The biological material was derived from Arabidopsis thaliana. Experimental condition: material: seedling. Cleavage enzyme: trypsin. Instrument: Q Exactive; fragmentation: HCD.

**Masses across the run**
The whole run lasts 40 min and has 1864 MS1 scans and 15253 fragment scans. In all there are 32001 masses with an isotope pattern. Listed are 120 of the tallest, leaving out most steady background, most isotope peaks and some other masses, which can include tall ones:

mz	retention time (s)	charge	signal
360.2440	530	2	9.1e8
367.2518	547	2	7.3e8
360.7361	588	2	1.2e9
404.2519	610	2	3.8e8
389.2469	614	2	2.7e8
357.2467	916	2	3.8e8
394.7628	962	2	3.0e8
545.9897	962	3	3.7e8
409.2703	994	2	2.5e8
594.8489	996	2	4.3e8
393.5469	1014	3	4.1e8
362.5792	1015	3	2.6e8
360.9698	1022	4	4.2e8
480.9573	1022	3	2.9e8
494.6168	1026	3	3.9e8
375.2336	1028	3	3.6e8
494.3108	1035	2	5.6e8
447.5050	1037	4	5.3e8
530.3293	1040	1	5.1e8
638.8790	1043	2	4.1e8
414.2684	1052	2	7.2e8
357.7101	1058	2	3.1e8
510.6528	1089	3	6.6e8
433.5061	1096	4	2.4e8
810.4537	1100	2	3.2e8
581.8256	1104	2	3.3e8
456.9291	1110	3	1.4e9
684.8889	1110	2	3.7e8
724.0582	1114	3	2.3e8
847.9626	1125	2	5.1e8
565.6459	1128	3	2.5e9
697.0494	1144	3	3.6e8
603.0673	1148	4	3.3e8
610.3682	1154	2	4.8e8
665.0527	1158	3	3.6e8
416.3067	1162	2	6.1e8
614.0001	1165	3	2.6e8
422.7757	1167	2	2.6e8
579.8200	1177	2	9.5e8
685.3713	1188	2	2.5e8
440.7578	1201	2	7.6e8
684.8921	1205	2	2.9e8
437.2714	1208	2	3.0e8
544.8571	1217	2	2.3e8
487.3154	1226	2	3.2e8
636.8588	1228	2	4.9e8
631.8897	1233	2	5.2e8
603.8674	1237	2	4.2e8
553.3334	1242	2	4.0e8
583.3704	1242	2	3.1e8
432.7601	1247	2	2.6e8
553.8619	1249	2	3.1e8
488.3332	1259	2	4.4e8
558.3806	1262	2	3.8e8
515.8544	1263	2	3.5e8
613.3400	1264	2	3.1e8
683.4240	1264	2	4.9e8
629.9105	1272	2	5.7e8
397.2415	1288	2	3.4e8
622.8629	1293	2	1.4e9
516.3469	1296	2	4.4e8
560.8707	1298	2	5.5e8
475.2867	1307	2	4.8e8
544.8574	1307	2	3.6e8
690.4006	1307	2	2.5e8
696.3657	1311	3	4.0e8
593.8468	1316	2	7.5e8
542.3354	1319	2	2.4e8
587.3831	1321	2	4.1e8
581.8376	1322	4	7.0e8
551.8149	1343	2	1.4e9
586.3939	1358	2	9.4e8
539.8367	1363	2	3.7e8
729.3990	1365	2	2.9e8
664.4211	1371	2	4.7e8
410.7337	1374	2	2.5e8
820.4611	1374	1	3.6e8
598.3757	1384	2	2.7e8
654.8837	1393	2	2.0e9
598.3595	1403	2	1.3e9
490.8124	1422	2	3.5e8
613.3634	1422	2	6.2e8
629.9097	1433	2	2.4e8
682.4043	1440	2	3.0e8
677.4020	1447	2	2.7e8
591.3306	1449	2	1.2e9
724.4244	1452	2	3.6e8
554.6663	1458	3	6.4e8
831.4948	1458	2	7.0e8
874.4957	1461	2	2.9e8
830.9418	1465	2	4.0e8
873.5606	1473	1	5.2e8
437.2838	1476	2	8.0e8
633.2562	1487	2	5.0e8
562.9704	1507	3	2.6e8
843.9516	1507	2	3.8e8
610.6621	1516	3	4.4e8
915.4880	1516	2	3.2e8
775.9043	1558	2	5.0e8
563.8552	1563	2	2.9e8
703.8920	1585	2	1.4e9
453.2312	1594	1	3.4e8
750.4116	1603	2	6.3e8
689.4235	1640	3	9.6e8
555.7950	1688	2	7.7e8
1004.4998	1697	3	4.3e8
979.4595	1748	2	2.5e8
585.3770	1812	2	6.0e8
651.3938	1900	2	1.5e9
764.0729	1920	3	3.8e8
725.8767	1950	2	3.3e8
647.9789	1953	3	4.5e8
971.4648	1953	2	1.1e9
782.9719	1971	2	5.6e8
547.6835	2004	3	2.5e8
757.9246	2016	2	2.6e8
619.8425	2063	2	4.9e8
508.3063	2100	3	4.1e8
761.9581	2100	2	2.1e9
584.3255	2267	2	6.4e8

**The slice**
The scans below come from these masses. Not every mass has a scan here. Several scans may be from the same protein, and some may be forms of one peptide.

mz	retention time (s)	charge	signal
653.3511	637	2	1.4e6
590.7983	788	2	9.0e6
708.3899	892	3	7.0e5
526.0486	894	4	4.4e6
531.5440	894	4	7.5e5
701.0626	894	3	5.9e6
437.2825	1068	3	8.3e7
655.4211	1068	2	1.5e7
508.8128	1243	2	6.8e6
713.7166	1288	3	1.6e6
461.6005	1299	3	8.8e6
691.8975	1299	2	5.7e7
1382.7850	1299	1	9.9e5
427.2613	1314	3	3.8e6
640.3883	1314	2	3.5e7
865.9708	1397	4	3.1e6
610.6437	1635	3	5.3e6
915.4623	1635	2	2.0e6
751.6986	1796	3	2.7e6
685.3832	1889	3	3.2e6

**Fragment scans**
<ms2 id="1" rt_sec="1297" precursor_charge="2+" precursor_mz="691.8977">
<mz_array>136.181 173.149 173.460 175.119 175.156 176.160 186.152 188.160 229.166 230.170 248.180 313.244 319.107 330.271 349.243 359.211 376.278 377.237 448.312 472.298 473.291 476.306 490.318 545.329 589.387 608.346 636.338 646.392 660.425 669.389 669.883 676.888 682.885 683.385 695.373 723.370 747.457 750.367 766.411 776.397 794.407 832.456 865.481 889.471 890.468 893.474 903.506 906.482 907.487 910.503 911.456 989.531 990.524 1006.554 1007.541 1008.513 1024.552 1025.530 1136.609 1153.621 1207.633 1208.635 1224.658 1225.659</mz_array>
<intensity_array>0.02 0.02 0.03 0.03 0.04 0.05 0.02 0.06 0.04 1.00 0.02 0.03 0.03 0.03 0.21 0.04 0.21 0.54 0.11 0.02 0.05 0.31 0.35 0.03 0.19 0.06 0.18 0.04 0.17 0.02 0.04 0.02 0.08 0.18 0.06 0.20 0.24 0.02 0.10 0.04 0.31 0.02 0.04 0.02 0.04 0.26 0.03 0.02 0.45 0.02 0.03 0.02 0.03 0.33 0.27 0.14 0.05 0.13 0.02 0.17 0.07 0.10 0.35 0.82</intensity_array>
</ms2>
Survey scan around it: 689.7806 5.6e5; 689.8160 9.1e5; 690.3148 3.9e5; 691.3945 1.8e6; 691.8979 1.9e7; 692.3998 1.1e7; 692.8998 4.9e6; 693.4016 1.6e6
Likeliest peptide: (tmt)-FVC(cam)SAVNK(tmt)
Probability: 99%
From: Fructose-1,6-bisphosphatase, cytosolic (CYFBP, Q9MA79)
Assignments: 230.17 is intact tag, 377.24 is b1, 907.49 is y6, 490.32 is y2, 1006.55 is y7, 476.31 is b2, 794.41 is b5, 893.47 is b6, 747.46 is y5, 349.24 is a1, 376.28 is y1, 723.37 is b4, 589.39 is y3, 636.34 is b3, 683.39 is precursor-NH3^2, 660.43 is y4, 448.31 is a2, 766.41 is a5, 682.89 is precursor-H2O^2, 608.35 is a3, 695.37 is a4, 473.29 is y2-NH3, 776.40 is b5-H2O, 865.48 is a6, 890.47 is y6-NH3, 319.11 is int(C(cam)SA), 989.53 is y7-NH3, 889.47 is y6-H2O
Likely interfering peptide: (tmt)-ELTTSAASFAR/2 at m/z 691.87, with 175.12 is y1, 472.30 is b2, 832.46 is b6, 911.46 is y9, 990.52 is b8, 1208.64 is b10

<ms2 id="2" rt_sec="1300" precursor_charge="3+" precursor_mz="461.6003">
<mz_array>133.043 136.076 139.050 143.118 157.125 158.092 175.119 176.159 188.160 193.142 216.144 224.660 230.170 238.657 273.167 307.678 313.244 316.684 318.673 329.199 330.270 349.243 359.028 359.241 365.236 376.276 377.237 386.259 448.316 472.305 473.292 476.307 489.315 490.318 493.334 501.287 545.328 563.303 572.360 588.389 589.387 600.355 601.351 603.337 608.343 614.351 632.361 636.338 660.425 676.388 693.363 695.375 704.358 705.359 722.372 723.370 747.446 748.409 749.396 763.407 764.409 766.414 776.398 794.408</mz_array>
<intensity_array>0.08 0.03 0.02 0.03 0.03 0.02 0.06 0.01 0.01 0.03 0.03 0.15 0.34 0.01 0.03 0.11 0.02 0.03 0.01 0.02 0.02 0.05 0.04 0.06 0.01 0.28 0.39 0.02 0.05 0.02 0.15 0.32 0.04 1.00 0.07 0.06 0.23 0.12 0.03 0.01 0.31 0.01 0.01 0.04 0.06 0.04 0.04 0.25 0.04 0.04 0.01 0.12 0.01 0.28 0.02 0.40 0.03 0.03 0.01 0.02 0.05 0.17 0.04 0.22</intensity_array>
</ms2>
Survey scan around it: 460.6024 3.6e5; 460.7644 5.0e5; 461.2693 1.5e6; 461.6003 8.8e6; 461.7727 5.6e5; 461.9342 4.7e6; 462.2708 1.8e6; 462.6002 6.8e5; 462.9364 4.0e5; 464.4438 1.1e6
The same neutral mass as scan 1, at another charge and at about the same time. The peaks in common include that scan's b2, b3, b4, b5, y1, y2, y3 and y4.
Likeliest peptide: (tmt)-FVC(cam)SAVNK(tmt)
Probability: 99%
From: Fructose-1,6-bisphosphatase, cytosolic (CYFBP, Q9MA79)
Assignments: 490.32 is y2, 723.37 is b4, 377.24 is b1, 230.17 is intact tag, 476.31 is b2, 589.39 is y3, 376.28 is y1, 705.36 is b4-H2O, 636.34 is b3, 794.41 is b5, 766.41 is a5, 473.29 is y2-NH3, 695.38 is a4, 133.04 is imm. C(cam), 608.34 is a3, 349.24 is a1, 448.32 is a2, 776.40 is b5-H2O, 660.43 is y4, 572.36 is y3-NH3, 472.31 is y2-H2O

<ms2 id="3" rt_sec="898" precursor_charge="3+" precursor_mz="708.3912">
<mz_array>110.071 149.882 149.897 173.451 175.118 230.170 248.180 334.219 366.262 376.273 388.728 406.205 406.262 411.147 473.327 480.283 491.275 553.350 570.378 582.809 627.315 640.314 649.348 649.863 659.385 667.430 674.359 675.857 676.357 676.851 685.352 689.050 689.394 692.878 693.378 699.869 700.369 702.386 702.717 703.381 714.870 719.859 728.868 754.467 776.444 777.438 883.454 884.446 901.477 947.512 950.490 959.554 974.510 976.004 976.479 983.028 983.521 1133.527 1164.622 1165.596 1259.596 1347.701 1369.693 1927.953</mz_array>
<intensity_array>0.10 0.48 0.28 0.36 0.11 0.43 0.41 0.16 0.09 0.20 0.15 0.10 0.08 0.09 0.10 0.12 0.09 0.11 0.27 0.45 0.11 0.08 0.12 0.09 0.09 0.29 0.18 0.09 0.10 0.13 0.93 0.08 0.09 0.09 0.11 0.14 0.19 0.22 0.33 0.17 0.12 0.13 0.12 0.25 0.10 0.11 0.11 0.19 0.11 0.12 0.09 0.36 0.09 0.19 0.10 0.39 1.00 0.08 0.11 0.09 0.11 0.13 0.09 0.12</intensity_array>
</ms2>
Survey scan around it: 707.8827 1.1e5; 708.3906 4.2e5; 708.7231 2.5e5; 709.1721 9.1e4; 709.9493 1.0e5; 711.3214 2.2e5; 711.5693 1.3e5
Likeliest peptide: (tmt)-K(tmt)QEDSVSDSPPPK(tmt) with a sodium ion in place of a proton (+21.982 Da); the site is not settled
Probability: 90%
From: Protein RETICULATA-RELATED 1, chloroplastic (AN1_LOCUS23219, A0A654G4D5)
Assignments: 685.35 is b8^2, 582.81 is y9^2, 230.17 is intact tag, 959.55 is b4, 702.72 is precursor-NH3^3, 667.43 is y4, 570.38 is y3, 754.47 is y5, 702.39 is precursor-H2O^3, 376.27 is y1, 334.22 is y4^2, 676.85 is b8-NH3^2, 719.86 is b9-H2O^2, 480.28 is b4^2, 728.87 is b9^2, 553.35 is y3-NH3, 1164.62 is y9, 473.33 is y2, 676.36 is b8-H2O^2, 411.15 is int(SVSD(na)), 1369.69 is b8, 640.31 is y10^2

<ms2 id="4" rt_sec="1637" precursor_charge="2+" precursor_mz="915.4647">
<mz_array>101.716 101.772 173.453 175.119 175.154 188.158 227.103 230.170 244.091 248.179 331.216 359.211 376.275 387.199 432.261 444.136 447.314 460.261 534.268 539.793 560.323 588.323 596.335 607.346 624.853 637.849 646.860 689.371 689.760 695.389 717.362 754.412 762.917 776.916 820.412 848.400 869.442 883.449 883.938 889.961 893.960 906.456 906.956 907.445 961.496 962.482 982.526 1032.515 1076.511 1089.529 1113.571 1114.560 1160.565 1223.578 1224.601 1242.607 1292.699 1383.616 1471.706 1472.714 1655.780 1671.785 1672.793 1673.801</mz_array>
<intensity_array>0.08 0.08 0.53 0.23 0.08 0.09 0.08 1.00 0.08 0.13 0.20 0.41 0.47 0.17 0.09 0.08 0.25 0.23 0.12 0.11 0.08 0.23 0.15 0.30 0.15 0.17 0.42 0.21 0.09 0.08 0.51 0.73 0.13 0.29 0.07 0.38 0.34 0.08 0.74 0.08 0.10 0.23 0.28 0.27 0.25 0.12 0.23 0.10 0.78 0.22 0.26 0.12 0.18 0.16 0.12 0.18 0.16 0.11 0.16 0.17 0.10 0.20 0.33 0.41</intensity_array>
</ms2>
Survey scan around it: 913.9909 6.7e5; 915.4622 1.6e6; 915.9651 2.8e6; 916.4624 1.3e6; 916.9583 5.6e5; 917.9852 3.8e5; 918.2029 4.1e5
Likeliest peptide: (tmt)-ETQEMLDFC(cam)AK(tmt)
Probability: 99%
From: Probable cinnamyl alcohol dehydrogenase 9 (CAD9, P42734)
Assignments: 230.17 is intact tag, 1076.51 is b7, 754.41 is y4, 717.36 is b4, 376.28 is y1, 359.21 is b1, 848.40 is b5, 869.44 is y5, 607.35 is y3, 906.96 is precursor-NH3^2, 1113.57 is y7, 447.31 is y2, 961.50 is b6, 588.32 is b3, 460.26 is b2, 906.46 is precursor-H2O^2, 982.53 is y6, 689.37 is a4, 331.22 is a1, 1242.61 is y8, 1472.71 is y10 iso1, 1471.71 is y10, 1223.58 is b8, 1224.60 is y8-H2O, 1383.62 is b9, 432.26 is a2, 560.32 is a3, 820.41 is a5

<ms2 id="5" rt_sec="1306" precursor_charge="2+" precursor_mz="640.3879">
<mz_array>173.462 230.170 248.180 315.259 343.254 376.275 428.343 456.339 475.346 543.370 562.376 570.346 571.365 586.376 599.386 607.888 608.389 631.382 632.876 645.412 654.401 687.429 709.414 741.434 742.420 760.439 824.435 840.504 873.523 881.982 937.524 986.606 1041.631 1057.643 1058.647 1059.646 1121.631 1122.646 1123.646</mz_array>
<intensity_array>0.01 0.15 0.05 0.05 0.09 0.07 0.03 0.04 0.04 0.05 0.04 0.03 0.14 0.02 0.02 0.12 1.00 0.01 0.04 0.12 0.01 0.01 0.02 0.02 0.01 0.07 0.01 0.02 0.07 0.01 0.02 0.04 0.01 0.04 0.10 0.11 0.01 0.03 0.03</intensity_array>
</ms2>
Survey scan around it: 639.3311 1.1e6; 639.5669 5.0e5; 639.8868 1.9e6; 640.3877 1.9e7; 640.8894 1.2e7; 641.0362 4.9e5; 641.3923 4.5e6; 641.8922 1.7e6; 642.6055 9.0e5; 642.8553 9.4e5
Likeliest peptide: (tmt)-LIDM(ox)SVK(tmt)
Probability: 99%
From: ATP synthase subunit delta, chloroplastic (ATPD, Q9SSS9)
Assignments: 608.39 is precursor-CH4SO^2, 230.17 is intact tag, 571.37 is b3, 645.41 is y4-CH4SO, 343.25 is b1, 376.28 is y1, 873.52 is y6-CH4SO, 760.44 is y5-CH4SO, 543.37 is a3, 315.26 is a1, 475.35 is y2, 456.34 is b2, 562.38 is y3, 428.34 is a2, 741.43 is b5-CH4SO, 840.50 is b6-CH4SO, 937.52 is y6, 709.41 is y4, 654.40 is b4-CH4SO, 824.44 is y5, 631.38 is precursor-H2O^2

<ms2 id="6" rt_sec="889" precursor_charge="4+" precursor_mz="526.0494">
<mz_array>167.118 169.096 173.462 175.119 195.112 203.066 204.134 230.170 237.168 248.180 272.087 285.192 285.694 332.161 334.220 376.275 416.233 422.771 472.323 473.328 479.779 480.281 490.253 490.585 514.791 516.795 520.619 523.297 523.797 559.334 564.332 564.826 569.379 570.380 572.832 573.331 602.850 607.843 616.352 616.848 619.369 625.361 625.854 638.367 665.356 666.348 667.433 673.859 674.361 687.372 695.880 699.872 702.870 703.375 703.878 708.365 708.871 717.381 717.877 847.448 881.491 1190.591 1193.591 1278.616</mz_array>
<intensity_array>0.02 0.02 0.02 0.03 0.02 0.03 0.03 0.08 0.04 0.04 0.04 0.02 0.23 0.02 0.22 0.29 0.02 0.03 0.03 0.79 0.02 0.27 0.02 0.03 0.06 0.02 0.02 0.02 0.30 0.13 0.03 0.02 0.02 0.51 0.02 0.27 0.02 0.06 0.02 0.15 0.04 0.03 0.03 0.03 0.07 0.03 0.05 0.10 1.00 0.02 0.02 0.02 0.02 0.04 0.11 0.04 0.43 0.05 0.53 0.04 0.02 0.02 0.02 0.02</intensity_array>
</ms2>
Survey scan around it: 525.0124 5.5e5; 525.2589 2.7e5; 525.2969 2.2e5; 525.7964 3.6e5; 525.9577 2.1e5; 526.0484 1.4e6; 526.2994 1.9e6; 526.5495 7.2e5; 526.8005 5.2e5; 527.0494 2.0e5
Relative to scan 3, the neutral mass is about 21.98 Da lighter. Recurring here: scan 3's b4^2, y1, y2, y3, y4 and y4^2. Moved by the same mass, divided by the ion's charge: scan 3's b8^2 to 674.36, b9^2 to 717.88.
Likeliest peptide: (tmt)-K(tmt)QEDSVSDSPPPK(tmt)
Probability: 99%
From: Protein RETICULATA-RELATED 1, chloroplastic (AN1_LOCUS23219, A0A654G4D5)
Assignments: 674.36 is b8^2, 473.33 is y2, 717.88 is b9^2, 570.38 is y3, 708.87 is b9-H2O^2, 523.80 is b5^2, 376.28 is y1, 480.28 is b4^2, 573.33 is b6^2, 285.69 is y3^2, 334.22 is y4^2, 616.85 is b7^2, 230.17 is intact tag, 665.36 is b8-H2O^2, 607.84 is b7-H2O^2, 514.79 is b5-H2O^2, 667.43 is y4, 237.17 is y2^2, 203.07 is int(DS), 422.77 is b3^2, 167.12 is int(PP-CO), 195.11 is int(PP)

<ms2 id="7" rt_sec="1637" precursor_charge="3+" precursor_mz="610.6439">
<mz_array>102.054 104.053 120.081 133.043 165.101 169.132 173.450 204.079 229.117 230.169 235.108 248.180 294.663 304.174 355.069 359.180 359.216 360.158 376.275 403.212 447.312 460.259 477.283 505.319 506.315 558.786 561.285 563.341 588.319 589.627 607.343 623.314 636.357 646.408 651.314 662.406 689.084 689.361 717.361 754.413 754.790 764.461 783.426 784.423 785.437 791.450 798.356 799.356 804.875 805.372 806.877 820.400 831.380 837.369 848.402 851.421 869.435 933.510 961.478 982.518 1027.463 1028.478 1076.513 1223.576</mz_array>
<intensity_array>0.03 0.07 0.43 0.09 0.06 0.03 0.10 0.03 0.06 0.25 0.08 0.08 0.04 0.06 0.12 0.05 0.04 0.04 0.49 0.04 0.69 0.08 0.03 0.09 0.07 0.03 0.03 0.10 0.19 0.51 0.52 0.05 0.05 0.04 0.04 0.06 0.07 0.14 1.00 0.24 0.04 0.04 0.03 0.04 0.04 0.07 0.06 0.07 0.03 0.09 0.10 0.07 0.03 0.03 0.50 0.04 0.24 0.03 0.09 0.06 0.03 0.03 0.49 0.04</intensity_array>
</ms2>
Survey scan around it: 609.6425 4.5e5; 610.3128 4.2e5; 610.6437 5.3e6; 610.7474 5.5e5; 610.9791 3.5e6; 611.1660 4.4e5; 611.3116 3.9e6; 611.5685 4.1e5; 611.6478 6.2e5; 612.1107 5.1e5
Same neutral mass as scan 4, at another charge and at about the same time. Shared peaks include that scan's b7, b8, y1, y2, y3, y4, y5 and y6.
Likeliest peptide: (tmt)-ETQEMLDFC(cam)AK(tmt)
Probability: 99%
From: Probable cinnamyl alcohol dehydrogenase 9 (CAD9, P42734)
Assignments: 717.36 is b4, 447.31 is y2, 607.34 is y3, 848.40 is b5, 376.28 is y1, 1076.51 is b7, 120.08 is imm. F, 230.17 is intact tag, 869.44 is y5, 754.41 is y4, 588.32 is b3, 689.36 is a4, 133.04 is imm. C(cam), 961.48 is b6, 460.26 is b2, 104.05 is imm. M, 820.40 is a5, 304.17 is y3^2, 982.52 is y6, 229.12 is int(LD), 1223.58 is b8, 359.22 is b1, 851.42 is y5-H2O, 360.16 is int(MLD), 831.38 is b5-NH3, 102.05 is imm. E

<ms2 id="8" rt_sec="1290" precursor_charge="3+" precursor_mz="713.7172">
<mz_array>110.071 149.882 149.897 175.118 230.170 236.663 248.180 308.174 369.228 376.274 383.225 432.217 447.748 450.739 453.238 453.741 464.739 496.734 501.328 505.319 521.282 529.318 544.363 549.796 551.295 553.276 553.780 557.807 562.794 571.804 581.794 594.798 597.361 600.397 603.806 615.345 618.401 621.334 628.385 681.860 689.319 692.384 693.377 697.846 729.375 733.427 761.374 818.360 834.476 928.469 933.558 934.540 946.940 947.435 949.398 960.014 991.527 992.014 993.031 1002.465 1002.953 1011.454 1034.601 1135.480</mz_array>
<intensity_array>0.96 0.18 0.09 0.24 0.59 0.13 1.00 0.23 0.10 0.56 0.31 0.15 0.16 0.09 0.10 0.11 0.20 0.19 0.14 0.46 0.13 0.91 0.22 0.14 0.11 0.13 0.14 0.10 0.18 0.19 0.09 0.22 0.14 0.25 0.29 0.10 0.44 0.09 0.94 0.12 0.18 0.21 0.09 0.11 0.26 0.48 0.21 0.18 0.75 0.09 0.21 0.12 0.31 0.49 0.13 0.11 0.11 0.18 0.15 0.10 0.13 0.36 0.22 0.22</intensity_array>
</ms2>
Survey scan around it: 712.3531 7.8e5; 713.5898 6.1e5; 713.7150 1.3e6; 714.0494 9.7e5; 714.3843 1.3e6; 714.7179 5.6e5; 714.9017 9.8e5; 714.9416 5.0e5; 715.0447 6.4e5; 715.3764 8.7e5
Likeliest peptide: (tmt)-RNDTM(ox)ELTVTDIEK(tmt)
Probability: 99%
From: ATP synthase subunit delta, chloroplastic (ATPD, Q9SSS9)
Assignments: 834.48 is y5, 230.17 is intact tag, 376.27 is y1, 733.43 is y4, 505.32 is y2, 618.40 is y3, 603.81 is b8^2, 600.40 is y3-H2O, 308.17 is b3^2, 594.80 is b8-H2O^2, 1034.60 is y7, 692.38 is precursor-CH4SO^3, 933.56 is y6, 761.37 is b11^2, 496.73 is b6^2, 432.22 is b5^2, 553.78 is b7^2 iso1, 553.28 is b7^2, 615.35 is b3, 928.47 is b6-CH4SO

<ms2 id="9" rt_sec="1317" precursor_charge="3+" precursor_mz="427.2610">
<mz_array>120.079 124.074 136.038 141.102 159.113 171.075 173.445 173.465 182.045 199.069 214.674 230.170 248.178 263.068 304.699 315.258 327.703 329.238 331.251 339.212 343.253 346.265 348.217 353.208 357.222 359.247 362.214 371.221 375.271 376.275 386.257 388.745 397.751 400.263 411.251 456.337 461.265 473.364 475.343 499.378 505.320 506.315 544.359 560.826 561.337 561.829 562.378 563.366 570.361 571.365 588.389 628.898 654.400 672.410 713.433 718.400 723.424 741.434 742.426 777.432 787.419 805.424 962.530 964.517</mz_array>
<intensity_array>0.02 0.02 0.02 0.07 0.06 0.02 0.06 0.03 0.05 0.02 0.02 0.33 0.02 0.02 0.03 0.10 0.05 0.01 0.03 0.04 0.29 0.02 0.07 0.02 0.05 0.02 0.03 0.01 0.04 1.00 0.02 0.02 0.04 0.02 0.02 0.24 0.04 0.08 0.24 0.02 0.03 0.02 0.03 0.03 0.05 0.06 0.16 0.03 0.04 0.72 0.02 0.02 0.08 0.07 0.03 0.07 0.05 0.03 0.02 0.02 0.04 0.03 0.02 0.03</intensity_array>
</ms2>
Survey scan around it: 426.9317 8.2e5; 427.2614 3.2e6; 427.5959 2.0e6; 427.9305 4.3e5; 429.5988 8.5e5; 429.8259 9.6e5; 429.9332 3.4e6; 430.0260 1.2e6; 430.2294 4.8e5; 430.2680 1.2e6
Same neutral mass as scan 5, in a different charge state and at about the same time. The peaks in common include that scan's b1, b2, b3, y1, y2 and y3.
Likeliest peptide: (tmt)-LIDM(ox)SVK(tmt)
Probability: 99%
From: ATP synthase subunit delta, chloroplastic (ATPD, Q9SSS9)
Assignments: 376.28 is y1, 571.37 is b3, 230.17 is intact tag, 343.25 is b1, 475.34 is y2, 456.34 is b2, 562.38 is y3, 315.26 is a1, 654.40 is b4-CH4SO, 718.40 is b4, 787.42 is b5-H2O, 741.43 is b5-CH4SO, 805.42 is b5, 544.36 is y3-H2O, 263.07 is int(DM(ox)), 777.43 is a5, 359.25 is y1-NH3

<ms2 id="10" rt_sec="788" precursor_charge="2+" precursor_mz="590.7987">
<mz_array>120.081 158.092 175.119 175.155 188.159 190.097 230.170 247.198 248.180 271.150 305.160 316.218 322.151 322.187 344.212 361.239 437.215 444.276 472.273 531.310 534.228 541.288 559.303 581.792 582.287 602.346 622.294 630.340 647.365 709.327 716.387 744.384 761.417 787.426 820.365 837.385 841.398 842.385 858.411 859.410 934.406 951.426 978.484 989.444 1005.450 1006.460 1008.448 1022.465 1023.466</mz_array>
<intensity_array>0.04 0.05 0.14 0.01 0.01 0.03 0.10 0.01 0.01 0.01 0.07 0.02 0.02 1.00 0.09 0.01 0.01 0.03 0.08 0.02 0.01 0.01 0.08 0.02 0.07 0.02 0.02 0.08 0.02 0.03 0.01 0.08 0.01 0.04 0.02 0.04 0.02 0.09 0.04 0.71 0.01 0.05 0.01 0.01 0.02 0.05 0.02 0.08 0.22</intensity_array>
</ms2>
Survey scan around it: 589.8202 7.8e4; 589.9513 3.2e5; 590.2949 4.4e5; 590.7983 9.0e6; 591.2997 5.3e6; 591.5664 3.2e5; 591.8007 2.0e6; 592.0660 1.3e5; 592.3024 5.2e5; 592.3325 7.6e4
Likeliest peptide: (tmt)-NQSANDFR
Probability: 99%
From: Probable ADP-ribosylation factor GTPase-activating protein AGD6 (AGD6, Q9M354)
Assignments: 322.19 is y2, 859.41 is b6, 175.12 is y1, 230.17 is intact tag, 842.39 is b6-NH3, 344.21 is b1, 472.27 is b2, 630.34 is b4, 744.38 is b5, 559.30 is b3, 305.16 is y2-NH3, 582.29 is precursor-NH3^2, 158.09 is y1-NH3, 120.08 is imm. F, 837.39 is y7, 444.28 is a2, 709.33 is y6, 602.35 is a4, 581.79 is precursor-H2O^2, 316.22 is a1, 841.40 is b6-H2O, 622.29 is y5, 820.37 is y7-NH3, 531.31 is a3, 716.39 is a5, 541.29 is b3-H2O, 534.23 is y4-NH3, 437.22 is y3, 989.44 is b7-NH3

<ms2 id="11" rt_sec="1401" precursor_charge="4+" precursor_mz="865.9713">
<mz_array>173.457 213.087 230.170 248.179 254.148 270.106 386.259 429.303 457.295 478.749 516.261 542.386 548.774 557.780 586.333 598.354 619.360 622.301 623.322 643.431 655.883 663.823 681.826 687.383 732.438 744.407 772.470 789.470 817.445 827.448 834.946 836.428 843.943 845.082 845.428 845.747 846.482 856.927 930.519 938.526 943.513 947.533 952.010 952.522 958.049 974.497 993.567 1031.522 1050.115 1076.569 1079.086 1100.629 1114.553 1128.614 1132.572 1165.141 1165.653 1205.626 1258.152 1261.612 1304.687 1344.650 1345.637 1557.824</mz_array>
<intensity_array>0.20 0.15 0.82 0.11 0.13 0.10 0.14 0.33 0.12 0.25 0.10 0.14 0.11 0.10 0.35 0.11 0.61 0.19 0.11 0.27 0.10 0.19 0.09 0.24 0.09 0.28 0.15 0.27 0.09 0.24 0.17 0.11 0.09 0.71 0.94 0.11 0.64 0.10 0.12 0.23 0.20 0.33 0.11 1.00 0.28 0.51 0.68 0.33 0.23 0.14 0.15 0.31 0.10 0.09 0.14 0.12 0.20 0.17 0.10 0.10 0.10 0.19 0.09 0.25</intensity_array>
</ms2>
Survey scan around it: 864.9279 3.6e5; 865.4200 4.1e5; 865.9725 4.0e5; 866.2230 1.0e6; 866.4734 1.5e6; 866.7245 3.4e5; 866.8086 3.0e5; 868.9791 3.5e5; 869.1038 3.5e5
Likeliest peptide: (tmt)-VGAETGTEGTETIAK(tmt)PGVVEETGGIK(tmt)QD
Probability: 99%
From: Transmembrane protein (AN1_LOCUS21143, A0A654FY31)
Assignments: 952.52 is b15^2, 230.17 is intact tag, 993.57 is y15^2, 846.48 is y6, 619.36 is y3, 974.50 is b8, 586.33 is b4, 429.30 is a3, 947.53 is y7, 1031.52 is b9, 1100.63 is y17^2, 958.05 is y14^2, 744.41 is b6, 789.47 is y5, 643.43 is int(TIAK(tmt)), 1557.82 is y13, 687.38 is b5, 827.45 is b7-H2O, 1050.12 is y16^2, 943.51 is b15-H2O^2, 1165.65 is y18^2 iso1, 1344.65 is b12-H2O, 1205.63 is y9, 1079.09 is b18^2, 1132.57 is b10, 1076.57 is y8, 542.39 is int(IAK(tmt)), 386.26 is b2, 254.15 is int(PGV), 930.52 is y7-NH3, 457.30 is b3, 1165.14 is y18^2, 1114.55 is b10-H2O, 1304.69 is y10, 1261.61 is b11, 1128.61 is b19^2, 732.44 is y4

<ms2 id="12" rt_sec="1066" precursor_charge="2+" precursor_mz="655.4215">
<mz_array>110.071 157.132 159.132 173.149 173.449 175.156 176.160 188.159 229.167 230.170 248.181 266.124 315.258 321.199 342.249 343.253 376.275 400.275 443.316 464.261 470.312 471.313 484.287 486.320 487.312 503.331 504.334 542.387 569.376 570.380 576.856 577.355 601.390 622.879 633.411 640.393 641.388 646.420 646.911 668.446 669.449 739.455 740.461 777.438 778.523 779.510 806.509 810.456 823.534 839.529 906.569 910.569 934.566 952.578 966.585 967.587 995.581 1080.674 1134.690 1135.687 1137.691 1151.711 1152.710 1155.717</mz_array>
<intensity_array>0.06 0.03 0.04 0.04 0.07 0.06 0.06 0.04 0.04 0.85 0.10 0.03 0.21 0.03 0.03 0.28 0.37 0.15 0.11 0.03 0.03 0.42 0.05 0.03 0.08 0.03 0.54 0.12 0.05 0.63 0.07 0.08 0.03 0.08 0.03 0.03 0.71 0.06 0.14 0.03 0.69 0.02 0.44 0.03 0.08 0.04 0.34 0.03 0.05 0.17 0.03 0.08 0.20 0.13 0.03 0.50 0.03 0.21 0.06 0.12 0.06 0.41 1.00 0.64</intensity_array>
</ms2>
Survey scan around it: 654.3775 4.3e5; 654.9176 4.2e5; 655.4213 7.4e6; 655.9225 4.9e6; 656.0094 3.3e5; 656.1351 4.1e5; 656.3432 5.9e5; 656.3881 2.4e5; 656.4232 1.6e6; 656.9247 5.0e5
Likeliest peptide: (tmt)-LGAVVHQK(tmt)
Probability: 99%
From: Large ribosomal subunit protein eL8z (RPL7AA, P49692) (or a close relative)
Assignments: 230.17 is intact tag, 641.39 is y3, 669.45 is b5, 570.38 is b4, 504.33 is y2, 967.59 is y7, 740.46 is y4, 471.31 is b3, 376.28 is y1, 806.51 is b6, 343.25 is b1, 315.26 is a1, 934.57 is b7, 839.53 is y5, 400.28 is b2, 646.91 is precursor-NH3^2, 542.39 is a4, 443.32 is a3, 910.57 is y6, 487.31 is y2-NH3, 110.07 is imm. H, 646.42 is precursor-H2O^2, 906.57 is a7, 486.32 is y2-H2O, 266.12 is int(HQ), 464.26 is int(VVHQ)

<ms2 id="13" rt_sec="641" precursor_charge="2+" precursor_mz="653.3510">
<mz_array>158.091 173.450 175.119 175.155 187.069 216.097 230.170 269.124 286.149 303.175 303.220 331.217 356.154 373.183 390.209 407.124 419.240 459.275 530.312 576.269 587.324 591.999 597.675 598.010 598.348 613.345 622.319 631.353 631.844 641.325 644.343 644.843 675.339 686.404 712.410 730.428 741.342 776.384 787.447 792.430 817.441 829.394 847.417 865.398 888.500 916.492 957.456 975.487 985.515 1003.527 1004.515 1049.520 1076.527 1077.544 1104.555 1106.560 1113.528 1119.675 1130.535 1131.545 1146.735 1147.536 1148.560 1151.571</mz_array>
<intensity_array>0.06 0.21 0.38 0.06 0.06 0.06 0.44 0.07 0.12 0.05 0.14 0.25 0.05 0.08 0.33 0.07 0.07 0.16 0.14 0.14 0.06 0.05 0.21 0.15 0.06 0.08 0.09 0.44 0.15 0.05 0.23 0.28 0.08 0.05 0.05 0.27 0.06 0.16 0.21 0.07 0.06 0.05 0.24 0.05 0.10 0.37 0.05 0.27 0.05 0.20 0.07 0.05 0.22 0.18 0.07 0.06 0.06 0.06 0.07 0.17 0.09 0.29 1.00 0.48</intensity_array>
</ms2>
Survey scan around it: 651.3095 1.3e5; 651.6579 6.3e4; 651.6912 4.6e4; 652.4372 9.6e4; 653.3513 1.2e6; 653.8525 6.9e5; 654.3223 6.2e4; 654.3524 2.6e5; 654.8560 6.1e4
Likeliest peptide: (tmt)-TQATVGESQR
Probability: 99%
From: Transcription factor HY5 (HY5, O24646)
Assignments: 631.35 is b4, 230.17 is intact tag, 175.12 is y1, 916.49 is b7, 390.21 is y3, 644.84 is precursor-NH3^2, 730.43 is b5, 975.49 is y9, 331.22 is b1, 847.42 is y8, 644.34 is precursor-H2O^2, 787.45 is b6, 1003.53 is b8, 459.28 is b2, 776.38 is y7, 576.27 is y5, 530.31 is b3, 303.22 is a1, 286.15 is y2-NH3, 888.50 is a7, 373.18 is y3-NH3, 613.35 is b4-H2O, 675.34 is y6, 216.10 is int(SQ), 187.07 is int(GE), 158.09 is y1-NH3, 303.18 is y2, 985.52 is b8-H2O, 712.41 is b5-H2O, 957.46 is y9-H2O

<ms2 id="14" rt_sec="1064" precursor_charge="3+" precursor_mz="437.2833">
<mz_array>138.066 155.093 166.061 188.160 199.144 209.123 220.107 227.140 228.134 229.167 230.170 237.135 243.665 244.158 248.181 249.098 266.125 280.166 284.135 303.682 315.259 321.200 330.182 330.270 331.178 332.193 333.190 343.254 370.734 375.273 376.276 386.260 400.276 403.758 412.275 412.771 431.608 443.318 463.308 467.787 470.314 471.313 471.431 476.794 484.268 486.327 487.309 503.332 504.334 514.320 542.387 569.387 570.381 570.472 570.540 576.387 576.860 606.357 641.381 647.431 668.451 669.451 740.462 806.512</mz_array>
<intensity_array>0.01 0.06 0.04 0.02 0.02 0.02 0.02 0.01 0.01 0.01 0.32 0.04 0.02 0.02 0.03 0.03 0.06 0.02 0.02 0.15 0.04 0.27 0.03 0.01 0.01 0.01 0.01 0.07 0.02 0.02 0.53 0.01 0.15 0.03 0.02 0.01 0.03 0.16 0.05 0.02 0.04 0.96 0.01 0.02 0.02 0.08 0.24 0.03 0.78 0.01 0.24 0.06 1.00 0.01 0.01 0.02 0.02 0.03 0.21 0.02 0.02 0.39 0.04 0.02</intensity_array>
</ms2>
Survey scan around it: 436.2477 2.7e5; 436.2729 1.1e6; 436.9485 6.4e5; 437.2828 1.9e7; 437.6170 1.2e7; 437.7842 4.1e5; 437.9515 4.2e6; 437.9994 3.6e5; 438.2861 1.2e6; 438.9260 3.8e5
The same neutral mass as scan 12, in a different charge state and at about the same time. Recurring here: that scan's b2, b3, b4, b5, b6, y1, y2 and y4.
Likeliest peptide: (tmt)-LGAVVHQK(tmt)
Probability: 99%
From: Large ribosomal subunit protein eL8z (RPL7AA, P49692) (or a close relative)
Assignments: 570.38 is b4, 471.31 is b3, 504.33 is y2, 376.28 is y1, 669.45 is b5, 230.17 is intact tag, 321.20 is y3^2, 487.31 is y2-NH3, 542.39 is a4, 443.32 is a3, 400.28 is b2, 486.33 is y2-H2O, 343.25 is b1, 266.13 is int(HQ), 237.14 is int(VH), 315.26 is a1, 740.46 is y4, 431.61 is precursor-NH3^3, 403.76 is b6^2, 199.14 is int(VV), 467.79 is b7^2, 370.73 is y4^2, 806.51 is b6, 244.16 is y2-NH3^2, 228.13 is int(GAV)

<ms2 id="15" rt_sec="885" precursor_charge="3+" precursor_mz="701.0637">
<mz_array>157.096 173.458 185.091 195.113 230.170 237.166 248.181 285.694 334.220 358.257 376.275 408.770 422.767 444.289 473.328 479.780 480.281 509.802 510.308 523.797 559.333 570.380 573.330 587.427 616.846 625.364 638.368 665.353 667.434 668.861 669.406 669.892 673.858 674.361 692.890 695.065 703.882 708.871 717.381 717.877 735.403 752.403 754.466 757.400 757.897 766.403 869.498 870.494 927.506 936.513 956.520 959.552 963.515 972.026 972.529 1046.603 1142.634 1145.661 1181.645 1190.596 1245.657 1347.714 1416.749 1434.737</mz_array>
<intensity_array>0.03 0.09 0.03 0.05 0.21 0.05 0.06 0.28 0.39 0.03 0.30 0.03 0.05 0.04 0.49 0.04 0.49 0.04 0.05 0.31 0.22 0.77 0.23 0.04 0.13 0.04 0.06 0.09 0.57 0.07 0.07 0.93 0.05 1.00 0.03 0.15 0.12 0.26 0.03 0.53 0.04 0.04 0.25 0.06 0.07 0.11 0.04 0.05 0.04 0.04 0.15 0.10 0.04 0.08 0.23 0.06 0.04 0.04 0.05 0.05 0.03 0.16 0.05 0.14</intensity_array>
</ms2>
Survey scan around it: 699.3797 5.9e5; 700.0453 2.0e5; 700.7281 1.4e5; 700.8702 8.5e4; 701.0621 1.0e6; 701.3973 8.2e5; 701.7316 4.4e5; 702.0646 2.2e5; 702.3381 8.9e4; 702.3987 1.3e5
Same neutral mass as scan 6, in a different charge state and at about the same time. Shared peaks include scan 6's b9^2, y1, y2, y2^2, y3, y3^2, y4 and y4^2.
Likeliest peptide: (tmt)-K(tmt)QEDSVSDSPPPK(tmt)
Probability: 99%
From: Protein RETICULATA-RELATED 1, chloroplastic (AN1_LOCUS23219, A0A654G4D5)
Assignments: 674.36 is b8^2, 570.38 is y3, 667.43 is y4, 717.88 is b9^2, 473.33 is y2, 480.28 is b4^2, 334.22 is y4^2, 523.80 is b5^2, 376.28 is y1, 285.69 is y3^2, 708.87 is b9-H2O^2, 754.47 is y5, 573.33 is b6^2, 230.17 is intact tag, 1347.71 is b8, 695.07 is precursor-H2O^3, 956.52 is y7, 1434.74 is b9, 616.85 is b7^2, 766.40 is b10^2, 959.55 is b4, 665.35 is b8-H2O^2, 757.90 is b10-NH3^2, 757.40 is b10-H2O^2, 195.11 is int(PP), 237.17 is y2^2, 422.77 is b3^2, 869.50 is y6, 587.43 is b1, 1142.63 is y9, 1145.66 is b6, 185.09 is int(SP), 157.10 is int(SP-CO)

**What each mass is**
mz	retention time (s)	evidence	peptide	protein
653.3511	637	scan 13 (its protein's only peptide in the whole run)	(tmt)-TQATVGESQR	HY5 (rests on one peptide)
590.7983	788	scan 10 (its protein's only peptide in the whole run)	(tmt)-NQSANDFR	AGD6 (rests on one peptide)
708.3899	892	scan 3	(tmt)-K(tmt)QEDSVSDSPPPK(tmt) with a sodium ion in place of a proton (+21.982 Da) (unlocalised)	Protein RETICULATA-RELATED 1, chloroplastic (A0A654G4D5)
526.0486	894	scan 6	(tmt)-K(tmt)QEDSVSDSPPPK(tmt)	Protein RETICULATA-RELATED 1, chloroplastic (A0A654G4D5)
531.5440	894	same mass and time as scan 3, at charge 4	(tmt)-K(tmt)QEDSVSDSPPPK(tmt) with a sodium ion in place of a proton (+21.982 Da) (unlocalised)	Protein RETICULATA-RELATED 1, chloroplastic (A0A654G4D5)
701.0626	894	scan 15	(tmt)-K(tmt)QEDSVSDSPPPK(tmt)	Protein RETICULATA-RELATED 1, chloroplastic (A0A654G4D5)
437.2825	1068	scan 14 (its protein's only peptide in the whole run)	(tmt)-LGAVVHQK(tmt)	RPL7AA (or a close relative) (rests on one peptide)
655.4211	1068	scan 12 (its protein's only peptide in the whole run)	(tmt)-LGAVVHQK(tmt)	RPL7AA (or a close relative) (rests on one peptide)
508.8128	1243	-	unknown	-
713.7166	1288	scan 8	(tmt)-RNDTM(ox)ELTVTDIEK(tmt)	ATPD
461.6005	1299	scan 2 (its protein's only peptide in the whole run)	(tmt)-FVC(cam)SAVNK(tmt)	CYFBP (rests on one peptide)
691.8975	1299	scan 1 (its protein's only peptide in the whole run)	(tmt)-FVC(cam)SAVNK(tmt)	CYFBP (rests on one peptide)
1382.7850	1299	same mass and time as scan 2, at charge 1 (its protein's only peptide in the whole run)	(tmt)-FVC(cam)SAVNK(tmt)	CYFBP (rests on one peptide)
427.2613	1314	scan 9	(tmt)-LIDM(ox)SVK(tmt)	ATPD
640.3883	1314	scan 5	(tmt)-LIDM(ox)SVK(tmt)	ATPD
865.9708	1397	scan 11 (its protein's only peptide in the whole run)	(tmt)-VGAETGTEGTETIAK(tmt)PGVVEETGGIK(tmt)QD	Transmembrane protein (A0A654FY31) (rests on one peptide)
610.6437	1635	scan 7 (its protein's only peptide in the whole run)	(tmt)-ETQEMLDFC(cam)AK(tmt)	CAD9 (rests on one peptide)
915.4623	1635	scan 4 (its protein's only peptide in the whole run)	(tmt)-ETQEMLDFC(cam)AK(tmt)	CAD9 (rests on one peptide)
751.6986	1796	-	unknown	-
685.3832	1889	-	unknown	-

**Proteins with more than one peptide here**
- Scans 5, 8 and 9: 2 peptides of ATP synthase subunit delta, chloroplastic (ATPD, Q9SSS9). These scans cover residues 65-78 and 209-215 of its 234 residues.